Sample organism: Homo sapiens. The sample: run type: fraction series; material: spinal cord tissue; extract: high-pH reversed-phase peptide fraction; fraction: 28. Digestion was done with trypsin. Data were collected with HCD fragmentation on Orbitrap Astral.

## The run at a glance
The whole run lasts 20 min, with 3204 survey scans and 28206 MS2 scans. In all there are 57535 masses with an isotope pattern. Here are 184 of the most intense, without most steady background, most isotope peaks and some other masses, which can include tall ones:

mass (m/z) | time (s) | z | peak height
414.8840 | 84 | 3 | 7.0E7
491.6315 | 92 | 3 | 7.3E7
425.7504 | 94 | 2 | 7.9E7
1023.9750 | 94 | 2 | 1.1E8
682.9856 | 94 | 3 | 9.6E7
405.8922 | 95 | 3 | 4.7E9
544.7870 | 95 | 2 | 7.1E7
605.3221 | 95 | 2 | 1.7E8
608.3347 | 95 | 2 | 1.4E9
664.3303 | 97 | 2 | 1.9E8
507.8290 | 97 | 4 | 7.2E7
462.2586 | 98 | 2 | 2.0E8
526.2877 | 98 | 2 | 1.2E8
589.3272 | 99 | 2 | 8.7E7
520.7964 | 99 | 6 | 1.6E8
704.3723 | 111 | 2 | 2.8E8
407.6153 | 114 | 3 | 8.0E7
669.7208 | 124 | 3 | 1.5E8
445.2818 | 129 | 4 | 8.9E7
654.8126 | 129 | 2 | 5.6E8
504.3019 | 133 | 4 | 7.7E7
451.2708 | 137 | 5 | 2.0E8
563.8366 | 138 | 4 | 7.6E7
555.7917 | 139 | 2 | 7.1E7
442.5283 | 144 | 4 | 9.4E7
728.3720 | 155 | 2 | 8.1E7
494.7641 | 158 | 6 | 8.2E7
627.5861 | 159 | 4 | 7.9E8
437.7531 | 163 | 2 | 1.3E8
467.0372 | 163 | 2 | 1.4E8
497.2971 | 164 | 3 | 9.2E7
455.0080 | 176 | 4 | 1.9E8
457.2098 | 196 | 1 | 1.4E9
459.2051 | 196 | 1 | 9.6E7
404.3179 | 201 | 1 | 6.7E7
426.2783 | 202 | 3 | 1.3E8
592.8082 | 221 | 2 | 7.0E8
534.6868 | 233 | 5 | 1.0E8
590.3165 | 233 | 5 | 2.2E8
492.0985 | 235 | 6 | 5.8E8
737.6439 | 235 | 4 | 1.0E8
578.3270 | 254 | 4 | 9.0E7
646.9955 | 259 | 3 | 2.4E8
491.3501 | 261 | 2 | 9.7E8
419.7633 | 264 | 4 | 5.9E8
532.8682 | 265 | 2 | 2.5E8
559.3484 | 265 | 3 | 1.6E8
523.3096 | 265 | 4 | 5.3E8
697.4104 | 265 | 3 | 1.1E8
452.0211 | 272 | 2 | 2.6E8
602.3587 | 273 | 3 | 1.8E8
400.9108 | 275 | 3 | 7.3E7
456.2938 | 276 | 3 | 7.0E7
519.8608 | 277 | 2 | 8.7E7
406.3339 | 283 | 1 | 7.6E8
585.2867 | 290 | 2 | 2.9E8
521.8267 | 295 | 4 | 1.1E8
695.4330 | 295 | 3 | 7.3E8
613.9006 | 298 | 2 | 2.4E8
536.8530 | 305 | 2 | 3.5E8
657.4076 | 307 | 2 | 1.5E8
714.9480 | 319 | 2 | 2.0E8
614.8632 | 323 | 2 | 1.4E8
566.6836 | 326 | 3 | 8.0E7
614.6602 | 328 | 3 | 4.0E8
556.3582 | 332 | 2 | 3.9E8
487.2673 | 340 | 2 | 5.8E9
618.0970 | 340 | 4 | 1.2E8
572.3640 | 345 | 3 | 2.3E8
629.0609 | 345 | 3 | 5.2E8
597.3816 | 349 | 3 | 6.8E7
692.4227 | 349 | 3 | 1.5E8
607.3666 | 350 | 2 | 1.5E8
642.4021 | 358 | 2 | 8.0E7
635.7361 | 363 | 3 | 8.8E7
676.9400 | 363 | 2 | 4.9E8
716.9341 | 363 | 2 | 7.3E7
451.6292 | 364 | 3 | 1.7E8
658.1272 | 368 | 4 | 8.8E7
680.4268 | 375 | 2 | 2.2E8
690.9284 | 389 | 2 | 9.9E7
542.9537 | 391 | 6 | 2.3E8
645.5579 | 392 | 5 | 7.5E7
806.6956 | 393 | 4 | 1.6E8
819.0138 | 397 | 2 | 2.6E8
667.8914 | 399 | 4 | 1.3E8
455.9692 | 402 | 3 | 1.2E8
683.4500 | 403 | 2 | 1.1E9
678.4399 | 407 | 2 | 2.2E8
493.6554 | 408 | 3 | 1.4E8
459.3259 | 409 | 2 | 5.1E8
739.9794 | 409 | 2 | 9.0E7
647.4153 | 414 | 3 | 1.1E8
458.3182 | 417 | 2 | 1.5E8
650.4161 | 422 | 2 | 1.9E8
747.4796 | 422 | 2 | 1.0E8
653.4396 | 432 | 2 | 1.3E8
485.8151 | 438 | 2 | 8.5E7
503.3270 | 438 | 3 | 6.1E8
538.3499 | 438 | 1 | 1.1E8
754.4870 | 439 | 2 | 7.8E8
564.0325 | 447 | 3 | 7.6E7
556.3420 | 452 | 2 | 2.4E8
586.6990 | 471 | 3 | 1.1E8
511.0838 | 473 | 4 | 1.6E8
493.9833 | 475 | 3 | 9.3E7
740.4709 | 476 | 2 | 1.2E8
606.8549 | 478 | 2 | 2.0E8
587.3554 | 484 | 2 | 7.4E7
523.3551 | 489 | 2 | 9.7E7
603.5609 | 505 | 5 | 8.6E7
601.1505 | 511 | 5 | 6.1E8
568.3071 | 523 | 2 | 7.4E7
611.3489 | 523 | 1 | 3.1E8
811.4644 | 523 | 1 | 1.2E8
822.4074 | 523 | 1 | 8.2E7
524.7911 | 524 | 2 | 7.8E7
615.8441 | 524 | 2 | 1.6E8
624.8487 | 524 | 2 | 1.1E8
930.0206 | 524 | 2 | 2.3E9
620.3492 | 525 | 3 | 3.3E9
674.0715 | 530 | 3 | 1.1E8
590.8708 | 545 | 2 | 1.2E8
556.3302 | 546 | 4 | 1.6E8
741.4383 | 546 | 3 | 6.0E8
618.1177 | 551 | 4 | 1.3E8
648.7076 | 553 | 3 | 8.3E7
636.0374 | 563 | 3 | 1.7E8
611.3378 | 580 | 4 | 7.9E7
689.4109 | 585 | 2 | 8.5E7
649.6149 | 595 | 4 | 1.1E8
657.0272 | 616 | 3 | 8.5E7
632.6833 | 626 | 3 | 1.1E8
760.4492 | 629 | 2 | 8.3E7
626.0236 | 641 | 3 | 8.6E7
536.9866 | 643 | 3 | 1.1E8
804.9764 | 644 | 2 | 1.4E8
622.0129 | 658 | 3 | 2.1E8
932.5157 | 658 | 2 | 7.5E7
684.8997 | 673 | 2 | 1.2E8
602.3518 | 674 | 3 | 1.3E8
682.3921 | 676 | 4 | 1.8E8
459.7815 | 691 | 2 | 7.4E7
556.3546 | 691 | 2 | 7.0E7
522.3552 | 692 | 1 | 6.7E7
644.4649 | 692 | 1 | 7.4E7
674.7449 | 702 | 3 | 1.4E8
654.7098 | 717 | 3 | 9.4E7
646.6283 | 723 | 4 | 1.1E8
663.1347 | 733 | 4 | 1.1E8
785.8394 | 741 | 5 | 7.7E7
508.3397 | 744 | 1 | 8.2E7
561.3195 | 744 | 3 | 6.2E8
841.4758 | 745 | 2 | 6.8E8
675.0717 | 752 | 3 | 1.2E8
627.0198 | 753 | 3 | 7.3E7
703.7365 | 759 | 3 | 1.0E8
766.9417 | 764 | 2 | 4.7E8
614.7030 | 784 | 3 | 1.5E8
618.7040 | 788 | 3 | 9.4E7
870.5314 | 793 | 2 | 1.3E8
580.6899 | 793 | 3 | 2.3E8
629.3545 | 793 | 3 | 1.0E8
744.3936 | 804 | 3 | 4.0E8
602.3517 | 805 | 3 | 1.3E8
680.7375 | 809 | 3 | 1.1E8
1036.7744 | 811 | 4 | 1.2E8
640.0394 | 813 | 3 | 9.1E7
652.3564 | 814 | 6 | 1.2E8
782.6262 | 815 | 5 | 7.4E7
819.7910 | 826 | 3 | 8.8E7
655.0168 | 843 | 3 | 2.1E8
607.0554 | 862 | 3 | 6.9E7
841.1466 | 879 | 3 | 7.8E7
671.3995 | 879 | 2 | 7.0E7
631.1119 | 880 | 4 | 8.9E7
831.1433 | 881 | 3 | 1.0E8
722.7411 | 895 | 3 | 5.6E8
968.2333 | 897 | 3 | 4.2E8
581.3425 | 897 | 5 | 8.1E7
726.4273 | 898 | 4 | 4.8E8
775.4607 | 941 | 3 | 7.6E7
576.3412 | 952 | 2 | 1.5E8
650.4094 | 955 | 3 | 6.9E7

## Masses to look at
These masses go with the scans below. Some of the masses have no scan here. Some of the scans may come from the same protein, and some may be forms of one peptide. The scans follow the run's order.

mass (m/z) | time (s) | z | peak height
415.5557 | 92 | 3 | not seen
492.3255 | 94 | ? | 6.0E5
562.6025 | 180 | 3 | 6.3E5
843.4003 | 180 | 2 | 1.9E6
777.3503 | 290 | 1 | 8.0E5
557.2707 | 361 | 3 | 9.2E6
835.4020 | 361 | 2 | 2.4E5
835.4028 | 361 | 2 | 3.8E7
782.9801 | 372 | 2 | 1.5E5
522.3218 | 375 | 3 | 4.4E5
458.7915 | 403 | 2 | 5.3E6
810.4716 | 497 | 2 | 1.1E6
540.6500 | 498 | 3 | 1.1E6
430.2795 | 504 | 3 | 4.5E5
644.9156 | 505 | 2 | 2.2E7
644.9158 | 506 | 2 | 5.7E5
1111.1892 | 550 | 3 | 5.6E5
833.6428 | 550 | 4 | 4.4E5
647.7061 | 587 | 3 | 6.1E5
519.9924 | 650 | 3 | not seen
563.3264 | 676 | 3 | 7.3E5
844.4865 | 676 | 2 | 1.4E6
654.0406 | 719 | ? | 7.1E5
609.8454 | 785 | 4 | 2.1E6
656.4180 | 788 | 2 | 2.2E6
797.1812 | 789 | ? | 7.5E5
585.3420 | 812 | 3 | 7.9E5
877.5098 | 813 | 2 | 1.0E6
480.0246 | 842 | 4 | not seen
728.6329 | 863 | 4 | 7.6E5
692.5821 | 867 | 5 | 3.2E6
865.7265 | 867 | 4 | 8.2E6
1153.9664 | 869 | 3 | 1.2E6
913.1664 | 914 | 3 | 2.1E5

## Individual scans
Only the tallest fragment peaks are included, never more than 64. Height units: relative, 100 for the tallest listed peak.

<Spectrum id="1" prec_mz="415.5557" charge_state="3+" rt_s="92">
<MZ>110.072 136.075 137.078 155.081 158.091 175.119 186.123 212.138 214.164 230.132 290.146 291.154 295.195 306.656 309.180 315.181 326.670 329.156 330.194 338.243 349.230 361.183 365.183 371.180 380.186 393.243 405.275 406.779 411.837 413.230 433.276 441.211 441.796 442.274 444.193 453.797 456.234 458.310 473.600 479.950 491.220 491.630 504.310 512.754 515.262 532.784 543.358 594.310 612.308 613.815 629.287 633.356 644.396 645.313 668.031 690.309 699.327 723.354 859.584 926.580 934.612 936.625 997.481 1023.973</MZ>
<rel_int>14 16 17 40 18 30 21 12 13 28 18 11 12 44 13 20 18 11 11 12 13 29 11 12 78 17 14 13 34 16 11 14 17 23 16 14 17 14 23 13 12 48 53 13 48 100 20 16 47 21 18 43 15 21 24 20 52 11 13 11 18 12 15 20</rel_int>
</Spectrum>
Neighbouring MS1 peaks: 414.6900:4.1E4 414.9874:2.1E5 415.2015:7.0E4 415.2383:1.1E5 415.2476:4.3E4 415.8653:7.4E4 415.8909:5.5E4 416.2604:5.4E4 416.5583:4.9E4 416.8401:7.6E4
Match: [TMTpro]-AGAEPGPGER
Confidence in the match: 98%
From: Protein phosphatase 1 regulatory subunit 12C (PPP1R12C, Q9BZL4)
Fragment matches: 175.119: y1 | 361.183: y3 | 515.262: y5 | 612.308: y6 | 306.656: y6++ | 371.180: y7++ | 433.276: b2 | 504.310: b3 | 633.356: b4 | 158.091: y1-NH3 | 441.211: y4-NH3 | 594.310: y6-H2O | 723.354: y7-H2O | 405.275: a2

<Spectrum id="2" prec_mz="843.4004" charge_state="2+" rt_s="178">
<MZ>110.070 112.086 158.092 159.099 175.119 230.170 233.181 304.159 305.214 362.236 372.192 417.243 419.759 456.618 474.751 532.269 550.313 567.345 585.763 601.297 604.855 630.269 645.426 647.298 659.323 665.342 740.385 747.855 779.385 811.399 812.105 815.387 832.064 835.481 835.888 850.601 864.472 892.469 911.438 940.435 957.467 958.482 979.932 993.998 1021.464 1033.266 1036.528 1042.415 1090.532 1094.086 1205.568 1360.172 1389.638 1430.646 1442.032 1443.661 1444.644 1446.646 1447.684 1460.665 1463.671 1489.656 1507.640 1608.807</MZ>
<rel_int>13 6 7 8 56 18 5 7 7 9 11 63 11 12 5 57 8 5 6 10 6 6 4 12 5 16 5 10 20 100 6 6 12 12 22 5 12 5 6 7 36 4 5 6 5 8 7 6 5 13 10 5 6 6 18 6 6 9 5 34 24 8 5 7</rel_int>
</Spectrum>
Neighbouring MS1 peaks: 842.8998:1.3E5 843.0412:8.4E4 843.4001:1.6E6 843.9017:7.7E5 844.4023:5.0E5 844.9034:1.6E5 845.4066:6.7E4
Match: [TMTpro]-GSTDNLM[Oxidation]DDIER
Confidence in the match: 99%
From: T-complex protein 1 subunit theta (CCT8, P50990)
Fragment matches: 175.119: y1 | 304.159: y2 | 417.243: y3 | 532.269: y4 | 647.298: y5 | 1021.464: y8 | 362.236: b1 | 550.313: b3 | 665.342: b4 | 779.385: b5 | 892.469: b6 | 158.092: y1-NH3 | 630.269: y5-NH3 | 957.467: y8-CH4SO | 1090.532: b8-CH4SO | 1205.568: b9-CH4SO | 1447.684: b11-CH4SO | 864.472: a6 | 811.399: precursor-CH4SO++ | 112.086: R-NH3 immonium | 305.214: cleaved tag

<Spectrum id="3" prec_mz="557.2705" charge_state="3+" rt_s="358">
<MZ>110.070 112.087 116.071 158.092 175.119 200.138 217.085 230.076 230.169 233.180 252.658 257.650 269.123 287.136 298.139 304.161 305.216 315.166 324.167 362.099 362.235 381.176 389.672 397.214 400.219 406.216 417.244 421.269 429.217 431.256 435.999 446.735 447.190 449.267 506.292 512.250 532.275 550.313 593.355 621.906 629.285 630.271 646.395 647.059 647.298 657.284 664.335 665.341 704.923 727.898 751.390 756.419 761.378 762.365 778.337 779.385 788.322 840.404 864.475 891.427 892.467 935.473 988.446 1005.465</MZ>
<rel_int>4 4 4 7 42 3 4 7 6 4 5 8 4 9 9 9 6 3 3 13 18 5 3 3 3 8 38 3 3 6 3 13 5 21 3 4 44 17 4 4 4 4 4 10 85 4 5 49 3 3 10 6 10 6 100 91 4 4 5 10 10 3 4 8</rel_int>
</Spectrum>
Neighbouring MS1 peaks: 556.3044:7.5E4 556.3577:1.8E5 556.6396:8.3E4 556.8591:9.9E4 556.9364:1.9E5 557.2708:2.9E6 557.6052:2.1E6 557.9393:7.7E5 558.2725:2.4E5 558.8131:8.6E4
Against scan 2, this peptide measures about 16.00 Da lighter. The peaks in common include scan 2's b4, b5, b6, y1, y2, y3, y4 and y5. Moved by the same mass: that scan's y8 to 1005.465.
Match: [TMTpro]-GSTDNLMDDIER
Confidence in the match: 99%
From: T-complex protein 1 subunit theta (CCT8, P50990)
Fragment matches: 175.119: y1 | 304.161: y2 | 417.244: y3 | 532.275: y4 | 647.298: y5 | 778.337: y6 | 389.672: y6++ | 891.427: y7 | 1005.465: y8 | 362.235: b1 | 449.267: b2 | 550.313: b3 | 665.341: b4 | 779.385: b5 | 892.467: b6 | 158.092: y1-NH3 | 287.136: y2-NH3 | 400.219: y3-NH3 | 629.285: y5-H2O | 630.271: y5-NH3 | 988.446: y8-NH3 | 431.256: b2-H2O | 761.378: b5-H2O | 421.269: a2 | 751.390: a5 | 864.475: a6 | 230.076: DN internal | 362.099: MDD internal | 112.087: R-NH3 immonium | 305.216: cleaved tag

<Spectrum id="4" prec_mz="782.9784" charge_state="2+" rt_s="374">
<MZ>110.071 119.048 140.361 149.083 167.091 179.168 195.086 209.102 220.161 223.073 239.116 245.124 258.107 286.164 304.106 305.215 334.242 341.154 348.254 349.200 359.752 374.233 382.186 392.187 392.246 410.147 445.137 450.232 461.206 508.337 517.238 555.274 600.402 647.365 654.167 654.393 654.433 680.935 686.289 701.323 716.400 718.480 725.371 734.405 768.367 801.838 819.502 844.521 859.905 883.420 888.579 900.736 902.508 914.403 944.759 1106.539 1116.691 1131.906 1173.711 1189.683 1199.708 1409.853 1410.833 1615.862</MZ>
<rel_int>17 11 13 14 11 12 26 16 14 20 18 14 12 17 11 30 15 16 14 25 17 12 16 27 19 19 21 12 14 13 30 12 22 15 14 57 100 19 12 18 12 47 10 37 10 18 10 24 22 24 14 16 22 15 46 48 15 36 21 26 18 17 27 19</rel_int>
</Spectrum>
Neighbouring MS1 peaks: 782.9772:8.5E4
Match: [TMTpro]-SGPTSLPLGK[TMTpro]
Confidence in the match: 90%
From: Breast carcinoma-amplified sequence 1 (BCAS1, O75363)
Fragment matches: 508.337: y2 | 718.480: y4 | 1116.691: y8 | 1173.711: y9 | 392.246: b1 | 647.365: b4 | 734.405: b5 | 305.215: cleaved tag

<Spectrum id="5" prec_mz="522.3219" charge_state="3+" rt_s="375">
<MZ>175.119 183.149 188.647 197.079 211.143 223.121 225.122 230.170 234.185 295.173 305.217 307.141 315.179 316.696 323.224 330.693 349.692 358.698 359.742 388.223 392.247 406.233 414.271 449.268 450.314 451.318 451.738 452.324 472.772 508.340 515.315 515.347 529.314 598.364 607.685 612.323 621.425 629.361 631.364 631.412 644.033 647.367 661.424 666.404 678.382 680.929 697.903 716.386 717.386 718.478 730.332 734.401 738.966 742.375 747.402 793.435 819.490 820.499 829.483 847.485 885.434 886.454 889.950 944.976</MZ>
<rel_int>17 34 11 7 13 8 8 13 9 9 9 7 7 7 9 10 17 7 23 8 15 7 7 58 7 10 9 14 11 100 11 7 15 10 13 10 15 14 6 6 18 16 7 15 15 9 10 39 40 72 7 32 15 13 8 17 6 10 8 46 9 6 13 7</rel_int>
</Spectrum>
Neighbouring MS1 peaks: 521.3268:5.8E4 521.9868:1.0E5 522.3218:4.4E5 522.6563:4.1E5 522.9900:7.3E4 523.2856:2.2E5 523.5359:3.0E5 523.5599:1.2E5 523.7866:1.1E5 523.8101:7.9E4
The same neutral mass as scan 4, in a different charge state and at about the same time. Shared peaks include scan 4's b1, b4, b5, y2 and y4.
Match: [TMTpro]-SGPTSLPLGK[TMTpro]
Confidence in the match: 99%
From: Breast carcinoma-amplified sequence 1 (BCAS1, O75363)
Fragment matches: 451.318: y1 | 508.340: y2 | 621.425: y3 | 718.478: y4 | 359.742: y4++ | 392.247: b1 | 449.268: b2 | 647.367: b4 | 734.401: b5 | 847.485: b6 | 629.361: b4-H2O | 716.386: b5-H2O | 829.483: b6-H2O | 819.490: a6 | 183.149: LP-CO internal | 211.143: LP internal | 305.217: cleaved tag

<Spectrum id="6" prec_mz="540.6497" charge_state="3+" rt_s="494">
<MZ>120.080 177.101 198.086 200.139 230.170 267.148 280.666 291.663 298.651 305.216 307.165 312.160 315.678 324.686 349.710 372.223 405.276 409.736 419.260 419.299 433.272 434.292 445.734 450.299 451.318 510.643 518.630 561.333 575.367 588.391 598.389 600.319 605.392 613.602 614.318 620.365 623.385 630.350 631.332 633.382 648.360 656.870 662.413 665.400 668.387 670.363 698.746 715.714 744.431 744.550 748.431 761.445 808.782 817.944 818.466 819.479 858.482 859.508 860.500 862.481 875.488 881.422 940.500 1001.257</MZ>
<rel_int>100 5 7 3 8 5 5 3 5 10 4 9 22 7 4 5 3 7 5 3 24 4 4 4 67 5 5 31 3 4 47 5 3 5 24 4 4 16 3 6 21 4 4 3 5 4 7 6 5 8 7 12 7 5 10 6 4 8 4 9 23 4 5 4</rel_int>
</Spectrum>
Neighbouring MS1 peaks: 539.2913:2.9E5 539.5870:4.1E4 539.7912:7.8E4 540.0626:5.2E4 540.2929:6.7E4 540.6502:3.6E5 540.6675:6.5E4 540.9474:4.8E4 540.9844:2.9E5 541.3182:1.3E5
Match: [TMTpro]-QQSLGGFFK[TMTpro]
Confidence in the match: 99%
From: Breast carcinoma-amplified sequence 1 (BCAS1, O75363)
Fragment matches: 451.318: y1 | 598.389: y2 | 433.272: b1 | 561.333: b2 | 648.360: b3 | 761.445: b4 | 818.466: b5 | 875.488: b6 | 434.292: y1-NH3 | 630.350: b3-H2O | 631.332: b3-NH3 | 405.276: a1 | 620.365: a3 | 120.080: F immonium | 305.216: cleaved tag

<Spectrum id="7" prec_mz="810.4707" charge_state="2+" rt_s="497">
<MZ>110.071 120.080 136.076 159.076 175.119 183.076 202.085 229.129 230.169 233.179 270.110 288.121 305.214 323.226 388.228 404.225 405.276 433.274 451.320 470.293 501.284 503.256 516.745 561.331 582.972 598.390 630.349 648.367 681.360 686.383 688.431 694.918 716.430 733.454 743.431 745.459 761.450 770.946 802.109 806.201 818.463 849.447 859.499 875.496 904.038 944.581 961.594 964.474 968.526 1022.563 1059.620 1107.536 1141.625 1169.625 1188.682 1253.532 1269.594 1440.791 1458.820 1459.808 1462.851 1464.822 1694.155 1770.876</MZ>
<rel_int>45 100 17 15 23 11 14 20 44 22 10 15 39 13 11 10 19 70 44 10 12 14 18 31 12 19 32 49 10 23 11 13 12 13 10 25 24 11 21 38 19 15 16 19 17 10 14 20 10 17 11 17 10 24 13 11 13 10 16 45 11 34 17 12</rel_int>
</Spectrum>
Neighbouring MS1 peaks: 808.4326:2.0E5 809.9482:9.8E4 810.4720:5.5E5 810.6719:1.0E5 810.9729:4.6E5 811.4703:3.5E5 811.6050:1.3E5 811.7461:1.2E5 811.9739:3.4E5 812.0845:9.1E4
Same neutral mass as scan 6, at another charge and at about the same time. Shared peaks include that scan's b1, b2, b3, b4, b5, b6, y1 and y2.
Match: [TMTpro]-QQSLGGFFK[TMTpro]
Confidence in the match: 99%
From: Breast carcinoma-amplified sequence 1 (BCAS1, O75363)
Fragment matches: 451.320: y1 | 598.390: y2 | 745.459: y3 | 859.499: y5 | 1059.620: y7 | 433.274: b1 | 561.331: b2 | 648.367: b3 | 761.450: b4 | 818.463: b5 | 875.496: b6 | 1022.563: b7 | 1169.625: b8 | 630.349: b3-H2O | 743.431: b4-H2O | 405.276: a1 | 733.454: a4 | 120.080: F immonium | 305.214: cleaved tag

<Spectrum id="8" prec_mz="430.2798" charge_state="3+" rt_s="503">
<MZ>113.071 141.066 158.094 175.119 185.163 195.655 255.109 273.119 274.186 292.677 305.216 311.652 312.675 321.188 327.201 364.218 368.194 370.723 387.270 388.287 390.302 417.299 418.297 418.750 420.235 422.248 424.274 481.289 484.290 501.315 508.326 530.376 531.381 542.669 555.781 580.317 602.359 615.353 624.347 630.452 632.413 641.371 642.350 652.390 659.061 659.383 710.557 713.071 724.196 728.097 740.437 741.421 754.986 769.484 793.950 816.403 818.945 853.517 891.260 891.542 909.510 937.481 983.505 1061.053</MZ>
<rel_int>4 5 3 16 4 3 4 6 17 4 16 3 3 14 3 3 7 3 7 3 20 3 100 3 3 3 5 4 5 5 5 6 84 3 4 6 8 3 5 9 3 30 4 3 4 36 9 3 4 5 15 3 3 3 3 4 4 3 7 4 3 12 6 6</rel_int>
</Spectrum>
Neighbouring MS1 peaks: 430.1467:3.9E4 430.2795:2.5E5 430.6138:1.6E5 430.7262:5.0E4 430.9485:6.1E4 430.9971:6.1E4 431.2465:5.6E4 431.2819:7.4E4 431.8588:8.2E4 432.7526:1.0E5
Match: [TMTpro]-ILVGTNLVR
Confidence in the match: 99%
From: Vacuolar protein sorting-associated protein 35 (VPS35, Q96QK1)
Fragment matches: 175.119: y1 | 274.186: y2 | 387.270: y3 | 501.315: y4 | 602.359: y5 | 659.383: y6 | 418.297: b1 | 531.381: b2 | 630.452: b3 | 158.094: y1-NH3 | 484.290: y4-NH3 | 292.677: y5-H2O++ | 641.371: y6-H2O | 642.350: y6-NH3 | 321.188: y6-H2O++ | 740.437: y7-H2O | 741.421: y7-NH3 | 370.723: y7-H2O++ | 853.517: y8-H2O | 390.302: a1 | 424.274: precursor-H2O+++ | 255.109: GTN-H2O internal | 273.119: GTN internal | 327.201: NLV internal | 305.216: cleaved tag

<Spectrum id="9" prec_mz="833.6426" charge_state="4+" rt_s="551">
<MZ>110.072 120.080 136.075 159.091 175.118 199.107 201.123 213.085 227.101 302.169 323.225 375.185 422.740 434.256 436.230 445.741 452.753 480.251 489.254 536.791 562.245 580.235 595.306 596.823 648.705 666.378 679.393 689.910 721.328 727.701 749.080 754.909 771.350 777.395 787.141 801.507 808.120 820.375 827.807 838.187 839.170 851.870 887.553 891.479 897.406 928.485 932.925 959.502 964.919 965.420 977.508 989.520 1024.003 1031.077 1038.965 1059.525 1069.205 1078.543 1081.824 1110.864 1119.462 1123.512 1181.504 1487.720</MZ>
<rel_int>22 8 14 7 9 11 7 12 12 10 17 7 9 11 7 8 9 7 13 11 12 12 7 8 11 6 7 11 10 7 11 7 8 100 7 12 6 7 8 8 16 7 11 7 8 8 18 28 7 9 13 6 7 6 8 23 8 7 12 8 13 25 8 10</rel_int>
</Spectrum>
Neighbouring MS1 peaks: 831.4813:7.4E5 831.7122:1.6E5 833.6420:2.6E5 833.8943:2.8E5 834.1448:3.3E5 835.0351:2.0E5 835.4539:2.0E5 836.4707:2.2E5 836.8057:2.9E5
Match: [TMTpro]-ELDDISLTPDPEPTHEDPNYLM[Oxidation]ANER
Confidence in the match: 90%
From: Protein RUFY3 (RUFY3, Q7L099)
Fragment matches: 175.118: y1 | 375.185: y6++ | 1123.512: y9 | 851.870: y14++ | 964.919: y16++ | 434.256: b1 | 777.395: b4 | 977.508: b6 | 932.925: y16-CH4SO++ | 959.502: b6-H2O | 302.169: SLT internal | 580.235: PTHED internal | 110.072: H immonium | 136.075: Y immonium | 965.420: y16++ M+1

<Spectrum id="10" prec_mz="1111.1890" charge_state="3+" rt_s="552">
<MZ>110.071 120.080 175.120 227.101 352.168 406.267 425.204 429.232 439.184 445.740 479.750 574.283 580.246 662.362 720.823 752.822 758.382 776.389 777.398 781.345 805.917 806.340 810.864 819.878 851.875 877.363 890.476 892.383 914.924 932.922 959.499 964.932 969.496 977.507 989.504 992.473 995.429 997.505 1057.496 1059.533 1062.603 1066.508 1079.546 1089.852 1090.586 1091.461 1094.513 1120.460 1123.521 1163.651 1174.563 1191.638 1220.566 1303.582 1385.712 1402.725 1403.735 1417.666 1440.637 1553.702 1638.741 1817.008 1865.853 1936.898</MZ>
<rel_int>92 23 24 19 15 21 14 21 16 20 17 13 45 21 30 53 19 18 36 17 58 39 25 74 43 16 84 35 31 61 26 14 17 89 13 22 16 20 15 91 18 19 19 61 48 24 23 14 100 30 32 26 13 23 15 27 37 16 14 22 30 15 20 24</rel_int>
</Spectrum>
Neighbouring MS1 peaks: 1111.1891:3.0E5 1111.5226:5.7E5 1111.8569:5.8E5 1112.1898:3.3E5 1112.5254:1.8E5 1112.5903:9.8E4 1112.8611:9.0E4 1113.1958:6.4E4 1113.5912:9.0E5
Same neutral mass as scan 9, at another charge and at about the same time. Shared peaks include that scan's b4, b6, y1, y9, y14++ and y16++.
Match: [TMTpro]-ELDDISLTPDPEPTHEDPNYLM[Oxidation]ANER
Confidence in the match: 90%
From: Protein RUFY3 (RUFY3, Q7L099)
Fragment matches: 175.120: y1 | 1123.521: y9 | 752.822: y12++ | 851.875: y14++ | 964.932: y16++ | 662.362: b3 | 777.398: b4 | 890.476: b5 | 977.507: b6 | 1090.586: b7 | 1191.638: b8 | 1403.735: b10 | 1303.582: y11-CH4SO | 720.823: y12-CH4SO++ | 1638.741: y14-CH4SO | 819.878: y14-CH4SO++ | 932.922: y16-CH4SO++ | 1440.637: y25-H2O++ | 959.499: b6-H2O | 1385.712: b10-H2O | 406.267: a1 | 1062.603: a7 | 1163.651: a8 | 1089.852: precursor-CH4SO+++ | 425.204: PEPT internal | 429.232: DISL internal | 439.184: PDPE internal | 110.071: H immonium

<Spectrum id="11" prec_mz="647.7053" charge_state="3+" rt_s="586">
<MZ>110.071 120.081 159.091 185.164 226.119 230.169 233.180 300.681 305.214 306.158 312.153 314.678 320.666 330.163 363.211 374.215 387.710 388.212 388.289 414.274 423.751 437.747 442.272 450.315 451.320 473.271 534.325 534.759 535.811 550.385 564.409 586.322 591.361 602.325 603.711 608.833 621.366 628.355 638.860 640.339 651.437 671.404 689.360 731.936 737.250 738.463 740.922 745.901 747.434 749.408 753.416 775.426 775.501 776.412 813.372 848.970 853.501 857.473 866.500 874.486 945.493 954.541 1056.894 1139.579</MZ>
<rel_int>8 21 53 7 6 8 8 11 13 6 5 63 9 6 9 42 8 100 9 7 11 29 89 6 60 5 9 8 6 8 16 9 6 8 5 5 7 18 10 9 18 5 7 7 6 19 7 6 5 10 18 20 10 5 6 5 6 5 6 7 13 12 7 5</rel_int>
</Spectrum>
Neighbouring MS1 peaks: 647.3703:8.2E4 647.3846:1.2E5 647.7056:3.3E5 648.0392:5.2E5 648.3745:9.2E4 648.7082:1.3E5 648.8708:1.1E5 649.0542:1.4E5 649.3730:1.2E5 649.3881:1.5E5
Match: [TMTpro]-HWFVLTDSSLK[TMTpro]
Confidence in the match: 99%
From: TRIO and F-actin-binding protein (TRIOBP, Q9H2D6)
Fragment matches: 451.320: y1 | 564.409: y2 | 651.437: y3 | 738.463: y4 | 853.501: y5 | 954.541: y6 | 534.325: y7++ | 442.272: b1 | 628.355: b2 | 314.678: b2++ | 775.426: b3 | 388.212: b3++ | 874.486: b4 | 437.747: b4++ | 602.325: b7++ | 689.360: b9++ | 745.901: b10++ | 535.811: b6-H2O++ | 414.274: a1 | 747.434: a3 | 312.153: LTD-H2O internal | 330.163: LTD internal | 110.071: H immonium | 120.081: F immonium | 159.091: W immonium | 305.214: cleaved tag

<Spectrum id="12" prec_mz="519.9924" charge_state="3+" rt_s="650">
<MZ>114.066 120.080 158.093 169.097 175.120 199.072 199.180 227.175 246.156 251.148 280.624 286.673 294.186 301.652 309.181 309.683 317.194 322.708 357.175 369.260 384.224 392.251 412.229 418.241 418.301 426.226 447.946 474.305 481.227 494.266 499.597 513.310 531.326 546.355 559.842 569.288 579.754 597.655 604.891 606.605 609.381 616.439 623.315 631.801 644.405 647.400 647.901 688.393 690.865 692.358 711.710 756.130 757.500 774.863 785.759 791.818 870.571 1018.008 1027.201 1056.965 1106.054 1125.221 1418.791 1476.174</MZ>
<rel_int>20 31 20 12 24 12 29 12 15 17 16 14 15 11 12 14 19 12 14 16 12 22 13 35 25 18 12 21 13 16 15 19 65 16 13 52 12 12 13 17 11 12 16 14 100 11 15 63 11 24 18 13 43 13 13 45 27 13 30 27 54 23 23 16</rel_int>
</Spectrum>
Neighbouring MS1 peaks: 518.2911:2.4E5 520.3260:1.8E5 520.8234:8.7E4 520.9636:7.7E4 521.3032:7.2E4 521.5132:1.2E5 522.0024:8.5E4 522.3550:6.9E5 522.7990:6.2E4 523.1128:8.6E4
Match: [TMTpro]-SQPAILLLTAAR
Confidence in the match: 99%
From: Torsin-1A-interacting protein 1 (TOR1AIP1, Q5JTV8)
Fragment matches: 175.120: y1 | 246.156: y2 | 317.194: y3 | 418.241: y4 | 531.326: y5 | 644.405: y6 | 322.708: y6++ | 757.500: y7 | 870.571: y8 | 392.251: b1 | 688.393: b4 | 158.093: y1-NH3 | 513.310: y5-H2O

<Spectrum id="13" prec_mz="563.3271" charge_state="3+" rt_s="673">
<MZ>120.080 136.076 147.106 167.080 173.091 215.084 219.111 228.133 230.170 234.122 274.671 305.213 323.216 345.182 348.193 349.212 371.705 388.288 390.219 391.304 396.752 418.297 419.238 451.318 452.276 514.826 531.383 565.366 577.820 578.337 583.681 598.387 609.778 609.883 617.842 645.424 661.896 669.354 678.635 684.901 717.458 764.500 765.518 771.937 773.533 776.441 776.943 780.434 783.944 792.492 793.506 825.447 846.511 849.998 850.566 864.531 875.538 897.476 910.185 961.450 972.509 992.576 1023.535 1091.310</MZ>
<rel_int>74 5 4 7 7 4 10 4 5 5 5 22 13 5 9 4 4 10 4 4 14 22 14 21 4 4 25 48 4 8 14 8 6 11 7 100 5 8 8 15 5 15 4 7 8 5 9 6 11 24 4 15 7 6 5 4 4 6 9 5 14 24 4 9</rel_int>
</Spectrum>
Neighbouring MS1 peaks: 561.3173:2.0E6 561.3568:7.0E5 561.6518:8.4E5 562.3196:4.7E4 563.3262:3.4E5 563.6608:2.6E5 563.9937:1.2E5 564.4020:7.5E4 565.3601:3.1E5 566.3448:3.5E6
Match: [TMTpro]-LLNFAEMNK[TMTpro]
Confidence in the match: 99%
From: Vacuolar protein sorting-associated protein 35 (VPS35, Q96QK1)
Fragment matches: 451.318: y1 | 565.366: y2 | 825.447: y4 | 418.297: b1 | 531.383: b2 | 645.424: b3 | 792.492: b4 | 992.576: b6 | 274.671: y2-NH3++ | 846.511: b5-NH3 | 764.500: a4 | 219.111: FA internal | 228.133: LN internal | 120.080: F immonium | 305.213: cleaved tag

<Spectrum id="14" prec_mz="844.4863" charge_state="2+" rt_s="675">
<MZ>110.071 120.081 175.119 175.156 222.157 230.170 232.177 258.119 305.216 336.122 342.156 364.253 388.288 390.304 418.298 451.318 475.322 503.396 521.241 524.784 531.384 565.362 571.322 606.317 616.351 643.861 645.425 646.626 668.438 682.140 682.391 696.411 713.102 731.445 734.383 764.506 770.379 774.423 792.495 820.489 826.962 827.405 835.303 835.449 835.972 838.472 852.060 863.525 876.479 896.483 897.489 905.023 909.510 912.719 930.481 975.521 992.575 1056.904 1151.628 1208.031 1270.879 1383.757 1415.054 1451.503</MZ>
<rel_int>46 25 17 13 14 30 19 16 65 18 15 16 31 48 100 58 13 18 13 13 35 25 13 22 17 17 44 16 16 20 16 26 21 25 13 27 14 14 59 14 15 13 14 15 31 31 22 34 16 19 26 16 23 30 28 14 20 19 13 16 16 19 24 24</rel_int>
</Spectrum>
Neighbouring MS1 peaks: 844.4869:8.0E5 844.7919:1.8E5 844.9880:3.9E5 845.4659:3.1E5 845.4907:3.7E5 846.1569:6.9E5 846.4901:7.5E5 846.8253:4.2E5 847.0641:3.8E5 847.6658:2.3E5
Same neutral mass as scan 13, at another charge and at about the same time. Recurring here: scan 13's b1, b2, b3, b4, b6, y1 and y2.
Match: [TMTpro]-LLNFAEMNK[TMTpro]
Confidence in the match: 99%
From: Vacuolar protein sorting-associated protein 35 (VPS35, Q96QK1)
Fragment matches: 451.318: y1 | 565.362: y2 | 696.411: y3 | 896.483: y5 | 418.298: b1 | 531.384: b2 | 645.425: b3 | 792.495: b4 | 863.525: b5 | 992.575: b6 | 390.304: a1 | 835.972: precursor-NH3++ | 120.081: F immonium | 305.216: cleaved tag

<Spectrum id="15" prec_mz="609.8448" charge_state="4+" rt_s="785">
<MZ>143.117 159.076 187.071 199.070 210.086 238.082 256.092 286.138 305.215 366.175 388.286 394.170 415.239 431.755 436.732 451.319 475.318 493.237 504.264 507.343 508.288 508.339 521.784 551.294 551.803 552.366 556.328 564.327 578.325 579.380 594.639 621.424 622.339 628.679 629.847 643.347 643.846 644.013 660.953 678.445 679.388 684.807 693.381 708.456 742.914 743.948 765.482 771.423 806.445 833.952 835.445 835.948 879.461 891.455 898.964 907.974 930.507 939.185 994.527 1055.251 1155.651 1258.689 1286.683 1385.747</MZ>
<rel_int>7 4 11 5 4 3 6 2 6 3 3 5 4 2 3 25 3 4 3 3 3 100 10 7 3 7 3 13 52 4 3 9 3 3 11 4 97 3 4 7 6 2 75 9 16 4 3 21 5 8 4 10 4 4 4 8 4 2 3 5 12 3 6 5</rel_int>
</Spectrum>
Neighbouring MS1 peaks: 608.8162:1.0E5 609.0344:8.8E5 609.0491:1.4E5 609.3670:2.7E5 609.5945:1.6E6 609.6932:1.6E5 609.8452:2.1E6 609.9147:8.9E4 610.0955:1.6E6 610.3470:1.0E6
Match: [TMTpro]-RGFEFTLMVVGESGLGK[TMTpro] isolated at M+1
Confidence in the match: 99%
From: Septin-7 (SEPTIN7, Q16181)
Fragment matches: 451.319: y1 | 508.339: y2 | 621.424: y3 | 678.445: y4 | 765.482: y5 | 521.784: b6++ | 1155.651: b7 | 578.325: b7++ | 1286.683: b8 | 643.846: b8++ | 1385.747: b9 | 693.381: b9++ | 742.914: b10++ | 771.423: b11++ | 835.948: b12++ | 879.461: b13++ | 907.974: b14++ | 898.964: b14-H2O++ | 1258.689: a8 | 159.076: GE-CO internal | 187.071: GE internal | 286.138: VGE internal | 305.215: cleaved tag

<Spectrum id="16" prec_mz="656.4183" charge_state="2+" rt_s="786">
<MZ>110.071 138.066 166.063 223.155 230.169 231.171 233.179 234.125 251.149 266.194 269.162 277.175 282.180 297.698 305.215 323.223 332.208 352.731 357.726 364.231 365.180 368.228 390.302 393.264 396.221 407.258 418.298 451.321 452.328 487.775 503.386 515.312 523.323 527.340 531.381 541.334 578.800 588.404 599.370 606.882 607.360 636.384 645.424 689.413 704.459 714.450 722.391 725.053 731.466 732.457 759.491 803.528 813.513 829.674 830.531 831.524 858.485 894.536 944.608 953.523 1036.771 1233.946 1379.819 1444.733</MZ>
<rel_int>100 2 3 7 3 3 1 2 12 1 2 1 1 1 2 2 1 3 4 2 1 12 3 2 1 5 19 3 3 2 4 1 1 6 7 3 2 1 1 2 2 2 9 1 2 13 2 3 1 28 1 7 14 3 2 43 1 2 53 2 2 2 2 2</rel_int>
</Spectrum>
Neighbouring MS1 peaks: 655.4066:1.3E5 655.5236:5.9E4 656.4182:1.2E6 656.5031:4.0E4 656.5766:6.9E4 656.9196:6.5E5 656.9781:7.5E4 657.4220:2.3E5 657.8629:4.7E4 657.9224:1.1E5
Match: [TMTpro]-ILGGSVLHLV
Confidence in the match: 99%
From: Ubiquitin-like protein NEDD8 (NEDD8, Q15843)
Fragment matches: 231.171: y2 | 368.228: y3 | 894.536: y9 | 418.298: b1 | 531.381: b2 | 588.404: b3 | 645.424: b4 | 732.457: b5 | 831.524: b6 | 944.608: b7 | 541.334: b8++ | 714.450: b5-H2O | 813.513: b6-H2O | 390.302: a1 | 503.386: a2 | 704.459: a5 | 803.528: a6 | 223.155: LH-CO internal | 251.149: LH internal | 364.231: LHL internal | 110.071: H immonium | 305.215: cleaved tag

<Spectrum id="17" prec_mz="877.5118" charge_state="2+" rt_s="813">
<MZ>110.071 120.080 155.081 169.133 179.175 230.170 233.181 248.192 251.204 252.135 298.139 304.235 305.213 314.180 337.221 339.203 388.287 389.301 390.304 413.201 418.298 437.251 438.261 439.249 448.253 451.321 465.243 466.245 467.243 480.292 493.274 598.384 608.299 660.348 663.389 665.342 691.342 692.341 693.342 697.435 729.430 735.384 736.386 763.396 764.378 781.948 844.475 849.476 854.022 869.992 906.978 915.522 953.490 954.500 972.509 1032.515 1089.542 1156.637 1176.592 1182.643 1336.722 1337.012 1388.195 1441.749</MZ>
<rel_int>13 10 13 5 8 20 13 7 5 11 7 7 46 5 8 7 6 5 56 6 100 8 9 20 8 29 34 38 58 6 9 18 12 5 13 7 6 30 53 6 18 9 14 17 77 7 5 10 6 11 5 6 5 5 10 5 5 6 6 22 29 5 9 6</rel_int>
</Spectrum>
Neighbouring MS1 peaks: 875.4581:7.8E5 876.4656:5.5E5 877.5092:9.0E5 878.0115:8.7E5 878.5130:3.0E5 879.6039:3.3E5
Match: [TMTpro]-LPGPLQDMFK[TMTpro]
Confidence in the match: 99%
From: Complexin-2 (CPLX2, Q6PUV4)
Fragment matches: 451.321: y1 | 598.384: y2 | 729.430: y3 | 972.509: y5 | 1182.643: y7 | 1336.722: y9 | 418.298: b1 | 1156.637: b8 | 954.500: y5-H2O | 660.348: y9-NH3++ | 390.304: a1 | 252.135: PGP internal | 339.203: PLQ internal | 493.274: PGPLQ internal | 608.299: PGPLQD internal | 120.080: F immonium | 305.213: cleaved tag

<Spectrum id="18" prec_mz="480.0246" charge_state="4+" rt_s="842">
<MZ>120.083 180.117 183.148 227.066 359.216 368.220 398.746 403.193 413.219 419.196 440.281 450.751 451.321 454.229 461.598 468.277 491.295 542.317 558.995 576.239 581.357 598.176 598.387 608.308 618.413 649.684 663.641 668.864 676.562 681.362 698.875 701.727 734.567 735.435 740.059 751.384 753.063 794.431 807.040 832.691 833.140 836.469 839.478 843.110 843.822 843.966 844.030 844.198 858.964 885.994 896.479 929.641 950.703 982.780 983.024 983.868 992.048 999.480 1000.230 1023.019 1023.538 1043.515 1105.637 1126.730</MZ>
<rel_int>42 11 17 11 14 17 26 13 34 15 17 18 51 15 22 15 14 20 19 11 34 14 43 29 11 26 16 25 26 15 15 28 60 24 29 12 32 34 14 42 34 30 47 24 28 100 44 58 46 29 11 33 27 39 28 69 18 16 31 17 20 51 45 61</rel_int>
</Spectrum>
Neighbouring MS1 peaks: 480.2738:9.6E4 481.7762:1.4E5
Relative to scan 17, this peptide measures about 163.06 Da heavier. Recurring here: scan 17's y1 and y2. Shifted by that mass: scan 17's b1 to 581.357 (b2 here).
Match: [TMTpro]-YLPGPLQDMFK[TMTpro]
Confidence in the match: 90%
From: Complexin-2 (CPLX2, Q6PUV4)
Fragment matches: 451.321: y1 | 598.387: y2 | 668.864: y9++ | 468.277: b1 | 581.357: b2 | 735.435: b4 | 440.281: a1 | 120.083: F immonium

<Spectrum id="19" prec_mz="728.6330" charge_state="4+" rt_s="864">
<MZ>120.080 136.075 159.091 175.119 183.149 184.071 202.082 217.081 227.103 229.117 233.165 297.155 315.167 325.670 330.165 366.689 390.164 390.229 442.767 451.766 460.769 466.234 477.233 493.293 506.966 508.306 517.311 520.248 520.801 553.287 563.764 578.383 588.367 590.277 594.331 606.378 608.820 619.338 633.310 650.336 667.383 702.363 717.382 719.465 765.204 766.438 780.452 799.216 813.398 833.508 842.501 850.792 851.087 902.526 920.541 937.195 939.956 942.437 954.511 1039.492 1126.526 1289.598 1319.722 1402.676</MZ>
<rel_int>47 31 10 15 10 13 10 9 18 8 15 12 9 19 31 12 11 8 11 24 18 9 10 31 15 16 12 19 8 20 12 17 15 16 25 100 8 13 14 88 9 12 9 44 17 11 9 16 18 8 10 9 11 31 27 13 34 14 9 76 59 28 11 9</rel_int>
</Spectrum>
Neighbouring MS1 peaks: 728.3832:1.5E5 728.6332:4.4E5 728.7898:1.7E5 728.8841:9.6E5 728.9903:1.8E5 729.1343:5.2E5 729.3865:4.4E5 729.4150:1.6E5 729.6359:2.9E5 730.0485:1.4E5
Match: [TMTpro]-STLINSLFLTDLYSPEYPGPSHR
Confidence in the match: 99%
From: Septin-7 (SEPTIN7, Q16181)
Fragment matches: 175.119: y1 | 553.287: y5 | 650.336: y6 | 325.670: y6++ | 813.398: y7 | 942.437: y8 | 1039.492: y9 | 520.248: y9++ | 1126.526: y10 | 563.764: y10++ | 1289.598: y11 | 1402.676: y12 | 939.956: y16++ | 493.293: b2 | 606.378: b3 | 719.465: b4 | 833.508: b5 | 920.541: b6 | 633.310: y6-NH3 | 588.367: b3-H2O | 902.526: b6-H2O | 578.383: a3 | 184.071: NS-H2O internal | 202.082: NS internal | 217.081: TD internal | 227.103: PE internal | 229.117: DL internal | 297.155: INS-H2O internal | 315.167: INS internal | 330.165: LTD internal | 390.164: PEY internal | 477.233: FLTD internal | 120.080: F immonium | 136.075: Y immonium

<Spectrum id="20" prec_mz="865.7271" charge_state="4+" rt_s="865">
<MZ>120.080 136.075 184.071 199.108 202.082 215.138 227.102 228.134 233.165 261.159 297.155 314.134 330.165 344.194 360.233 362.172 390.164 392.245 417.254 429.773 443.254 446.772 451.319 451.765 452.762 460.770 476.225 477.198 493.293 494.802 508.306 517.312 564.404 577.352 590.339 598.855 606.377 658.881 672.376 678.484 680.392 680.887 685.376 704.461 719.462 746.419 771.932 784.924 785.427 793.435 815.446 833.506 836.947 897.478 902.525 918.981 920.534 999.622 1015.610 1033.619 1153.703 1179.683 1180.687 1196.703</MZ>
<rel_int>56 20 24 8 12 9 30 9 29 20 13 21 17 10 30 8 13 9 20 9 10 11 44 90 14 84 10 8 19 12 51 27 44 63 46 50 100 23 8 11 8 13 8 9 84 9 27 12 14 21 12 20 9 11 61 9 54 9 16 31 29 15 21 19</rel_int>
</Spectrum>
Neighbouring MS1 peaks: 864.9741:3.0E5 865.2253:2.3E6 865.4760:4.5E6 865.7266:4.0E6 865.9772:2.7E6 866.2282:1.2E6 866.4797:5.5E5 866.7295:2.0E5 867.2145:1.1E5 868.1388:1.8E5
Match: [TMTpro]-STLINSLFLTDLYSPEYPGPSHRIK[TMTpro] isolated at M+3
Confidence in the match: 90%
From: Septin-7 (SEPTIN7, Q16181)
Fragment matches: 451.319: y1 | 564.404: y2 | 392.245: b1 | 493.293: b2 | 606.377: b3 | 719.462: b4 | 833.506: b5 | 920.534: b6 | 1033.619: b7 | 1180.687: b8 | 902.525: b6-H2O | 1015.610: b7-H2O | 314.134: SPE internal | 330.165: LTD internal | 390.164: PEY internal | 476.225: PGPSH internal | 477.198: YSPE internal | 120.080: F immonium | 136.075: Y immonium

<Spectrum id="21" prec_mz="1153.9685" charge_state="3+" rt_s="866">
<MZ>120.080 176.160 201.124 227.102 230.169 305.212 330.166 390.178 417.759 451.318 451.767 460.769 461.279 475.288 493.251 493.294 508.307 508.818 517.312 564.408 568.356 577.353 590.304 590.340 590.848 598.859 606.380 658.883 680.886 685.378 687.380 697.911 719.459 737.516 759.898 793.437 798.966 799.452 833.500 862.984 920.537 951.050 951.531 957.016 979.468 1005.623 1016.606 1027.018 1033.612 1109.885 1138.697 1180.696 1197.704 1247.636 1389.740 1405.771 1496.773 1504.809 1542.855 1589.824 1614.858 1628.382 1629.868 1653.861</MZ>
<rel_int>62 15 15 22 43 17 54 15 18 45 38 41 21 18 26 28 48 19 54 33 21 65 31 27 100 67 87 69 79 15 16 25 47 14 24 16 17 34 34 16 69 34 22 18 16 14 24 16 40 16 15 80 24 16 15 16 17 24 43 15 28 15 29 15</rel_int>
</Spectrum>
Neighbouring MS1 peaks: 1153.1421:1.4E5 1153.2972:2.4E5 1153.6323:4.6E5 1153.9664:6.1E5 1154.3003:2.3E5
Match: [TMTpro]-STLINSLFLTDLYSPEYPGPSHRIK[TMTpro] isolated at M+3
Confidence in the match: 90%
From: Septin-7 (SEPTIN7, Q16181)
Fragment matches: 451.318: y1 | 564.408: y2 | 493.294: b2 | 606.380: b3 | 719.459: b4 | 833.500: b5 | 920.537: b6 | 1033.612: b7 | 1180.696: b8 | 475.288: b2-H2O | 1016.606: b7-NH3 | 1005.623: a7 | 330.166: LTD internal | 461.279: SLFL internal | 120.080: F immonium | 305.212: cleaved tag

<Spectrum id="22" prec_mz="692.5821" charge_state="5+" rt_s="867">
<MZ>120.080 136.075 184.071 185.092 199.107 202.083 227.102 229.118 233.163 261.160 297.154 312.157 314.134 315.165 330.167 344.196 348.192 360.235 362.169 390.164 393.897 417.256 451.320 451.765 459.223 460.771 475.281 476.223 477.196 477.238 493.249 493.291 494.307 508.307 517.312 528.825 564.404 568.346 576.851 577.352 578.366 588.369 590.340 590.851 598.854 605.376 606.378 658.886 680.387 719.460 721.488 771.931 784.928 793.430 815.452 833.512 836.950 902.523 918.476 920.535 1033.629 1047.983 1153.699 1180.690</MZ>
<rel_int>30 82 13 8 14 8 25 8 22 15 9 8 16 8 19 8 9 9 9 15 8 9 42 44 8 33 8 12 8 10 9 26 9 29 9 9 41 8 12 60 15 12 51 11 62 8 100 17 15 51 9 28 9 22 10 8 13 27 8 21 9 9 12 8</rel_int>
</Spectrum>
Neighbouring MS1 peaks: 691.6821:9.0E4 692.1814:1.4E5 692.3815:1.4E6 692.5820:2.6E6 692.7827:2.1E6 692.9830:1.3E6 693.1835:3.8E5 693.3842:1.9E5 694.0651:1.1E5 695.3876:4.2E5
Match: [TMTpro]-STLINSLFLTDLYSPEYPGPSHRIK[TMTpro] isolated at M+2
Confidence in the match: 90%
From: Septin-7 (SEPTIN7, Q16181)
Fragment matches: 451.320: y1 | 564.404: y2 | 493.291: b2 | 606.378: b3 | 719.460: b4 | 833.512: b5 | 920.535: b6 | 1033.629: b7 | 1180.690: b8 | 475.281: b2-H2O | 588.369: b3-H2O | 902.523: b6-H2O | 297.154: INS-H2O internal | 312.157: LTD-H2O internal | 314.134: SPE internal | 315.165: INS internal | 330.167: LTD internal | 348.192: SLF internal | 390.164: PEY internal | 476.223: PGPSH internal | 477.196: YSPE internal | 477.238: FLTD internal | 120.080: F immonium | 136.075: Y immonium

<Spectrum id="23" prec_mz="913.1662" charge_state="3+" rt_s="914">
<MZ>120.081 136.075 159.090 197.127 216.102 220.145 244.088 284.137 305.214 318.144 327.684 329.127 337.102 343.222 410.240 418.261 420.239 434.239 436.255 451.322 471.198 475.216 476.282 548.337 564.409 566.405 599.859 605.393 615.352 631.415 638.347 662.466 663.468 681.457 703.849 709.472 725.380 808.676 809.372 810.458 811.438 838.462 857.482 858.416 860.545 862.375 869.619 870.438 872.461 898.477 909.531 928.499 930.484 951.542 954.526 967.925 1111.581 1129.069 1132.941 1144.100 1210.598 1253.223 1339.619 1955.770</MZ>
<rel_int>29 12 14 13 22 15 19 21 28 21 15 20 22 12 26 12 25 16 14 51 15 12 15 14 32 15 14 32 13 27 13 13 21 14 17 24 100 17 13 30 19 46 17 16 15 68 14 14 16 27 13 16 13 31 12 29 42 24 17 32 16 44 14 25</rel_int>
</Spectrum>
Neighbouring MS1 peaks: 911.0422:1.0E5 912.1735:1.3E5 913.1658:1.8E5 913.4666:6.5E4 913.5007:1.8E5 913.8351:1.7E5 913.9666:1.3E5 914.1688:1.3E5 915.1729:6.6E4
Match: [TMTpro]-QYEILC[Carbamidomethyl]VSQFTLQC[Carbamidomethyl]VLK[TMTpro]
Confidence in the match: 99%
From: D-aminoacyl-tRNA deacylase 1 (DTD1, Q8TEA8)
Fragment matches: 451.322: y1 | 564.409: y2 | 663.468: y3 | 476.282: y5++ | 725.380: b3 | 838.462: b4 | 951.542: b5 | 1111.581: b6 | 1144.100: y16-H2O++ | 120.081: F immonium | 136.075: Y immonium | 305.214: cleaved tag

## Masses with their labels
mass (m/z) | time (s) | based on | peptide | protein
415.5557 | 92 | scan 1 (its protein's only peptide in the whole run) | [TMTpro]-AGAEPGPGER | PPP1R12C (rests on one peptide)
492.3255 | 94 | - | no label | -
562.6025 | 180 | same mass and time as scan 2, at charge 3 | [TMTpro]-GSTDNLM[Oxidation]DDIER | CCT8
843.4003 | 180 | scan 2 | [TMTpro]-GSTDNLM[Oxidation]DDIER | CCT8
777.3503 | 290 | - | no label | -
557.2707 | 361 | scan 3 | [TMTpro]-GSTDNLMDDIER | CCT8
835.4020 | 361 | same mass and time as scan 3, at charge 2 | [TMTpro]-GSTDNLMDDIER | CCT8
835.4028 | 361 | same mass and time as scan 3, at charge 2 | [TMTpro]-GSTDNLMDDIER | CCT8
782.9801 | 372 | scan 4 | [TMTpro]-SGPTSLPLGK[TMTpro] | BCAS1
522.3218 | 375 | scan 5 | [TMTpro]-SGPTSLPLGK[TMTpro] | BCAS1
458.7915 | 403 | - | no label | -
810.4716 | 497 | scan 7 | [TMTpro]-QQSLGGFFK[TMTpro] | BCAS1
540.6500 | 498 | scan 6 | [TMTpro]-QQSLGGFFK[TMTpro] | BCAS1
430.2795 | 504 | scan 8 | [TMTpro]-ILVGTNLVR | VPS35
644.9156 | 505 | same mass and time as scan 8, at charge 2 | [TMTpro]-ILVGTNLVR | VPS35
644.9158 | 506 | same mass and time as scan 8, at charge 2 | [TMTpro]-ILVGTNLVR | VPS35
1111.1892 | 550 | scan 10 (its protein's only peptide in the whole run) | [TMTpro]-ELDDISLTPDPEPTHEDPNYLM[Oxidation]ANER | RUFY3 (rests on one peptide)
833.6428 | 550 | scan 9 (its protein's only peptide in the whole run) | [TMTpro]-ELDDISLTPDPEPTHEDPNYLM[Oxidation]ANER | RUFY3 (rests on one peptide)
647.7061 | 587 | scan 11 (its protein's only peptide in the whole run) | [TMTpro]-HWFVLTDSSLK[TMTpro] | TRIOBP (rests on one peptide)
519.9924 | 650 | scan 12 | [TMTpro]-SQPAILLLTAAR | TOR1AIP1
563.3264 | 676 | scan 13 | [TMTpro]-LLNFAEMNK[TMTpro] | VPS35
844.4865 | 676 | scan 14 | [TMTpro]-LLNFAEMNK[TMTpro] | VPS35
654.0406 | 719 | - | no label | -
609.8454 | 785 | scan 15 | [TMTpro]-RGFEFTLMVVGESGLGK[TMTpro] isolated at M+1 | SEPTIN7
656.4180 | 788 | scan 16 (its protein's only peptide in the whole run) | [TMTpro]-ILGGSVLHLV | NEDD8 (rests on one peptide)
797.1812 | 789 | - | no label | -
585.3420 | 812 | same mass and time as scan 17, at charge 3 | [TMTpro]-LPGPLQDMFK[TMTpro] | CPLX2
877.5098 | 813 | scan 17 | [TMTpro]-LPGPLQDMFK[TMTpro] | CPLX2
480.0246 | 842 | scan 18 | [TMTpro]-YLPGPLQDMFK[TMTpro] | CPLX2
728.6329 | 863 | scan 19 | [TMTpro]-STLINSLFLTDLYSPEYPGPSHR | SEPTIN7
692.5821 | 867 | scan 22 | [TMTpro]-STLINSLFLTDLYSPEYPGPSHRIK[TMTpro] isolated at M+2 | SEPTIN7
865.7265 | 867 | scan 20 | [TMTpro]-STLINSLFLTDLYSPEYPGPSHRIK[TMTpro] isolated at M+3 | SEPTIN7
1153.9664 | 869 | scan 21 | [TMTpro]-STLINSLFLTDLYSPEYPGPSHRIK[TMTpro] isolated at M+3 | SEPTIN7
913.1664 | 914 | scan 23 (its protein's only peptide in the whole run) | [TMTpro]-QYEILC[Carbamidomethyl]VSQFTLQC[Carbamidomethyl]VLK[TMTpro] | DTD1 (rests on one peptide)

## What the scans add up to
- Scans 4, 5, 6 and 7: 2 peptides of Breast carcinoma-amplified sequence 1 (BCAS1, O75363). These scans cover residues 366-375 and 550-558 of its 584 residues.
- Scans 8, 13 and 14: 2 peptides of Vacuolar protein sorting-associated protein 35 (VPS35, Q96QK1). These scans cover residues 184-192 and 218-226 of its 796 residues.
- Scans 15, 19, 20, 21 and 22: 3 peptides of Septin-7 (SEPTIN7, Q16181). These scans cover residues 47-88 of its 437 residues.
- Scans 17 and 18: 2 peptides of Complexin-2 (CPLX2, Q6PUV4). These scans cover residues 123-133 of its 134 residues.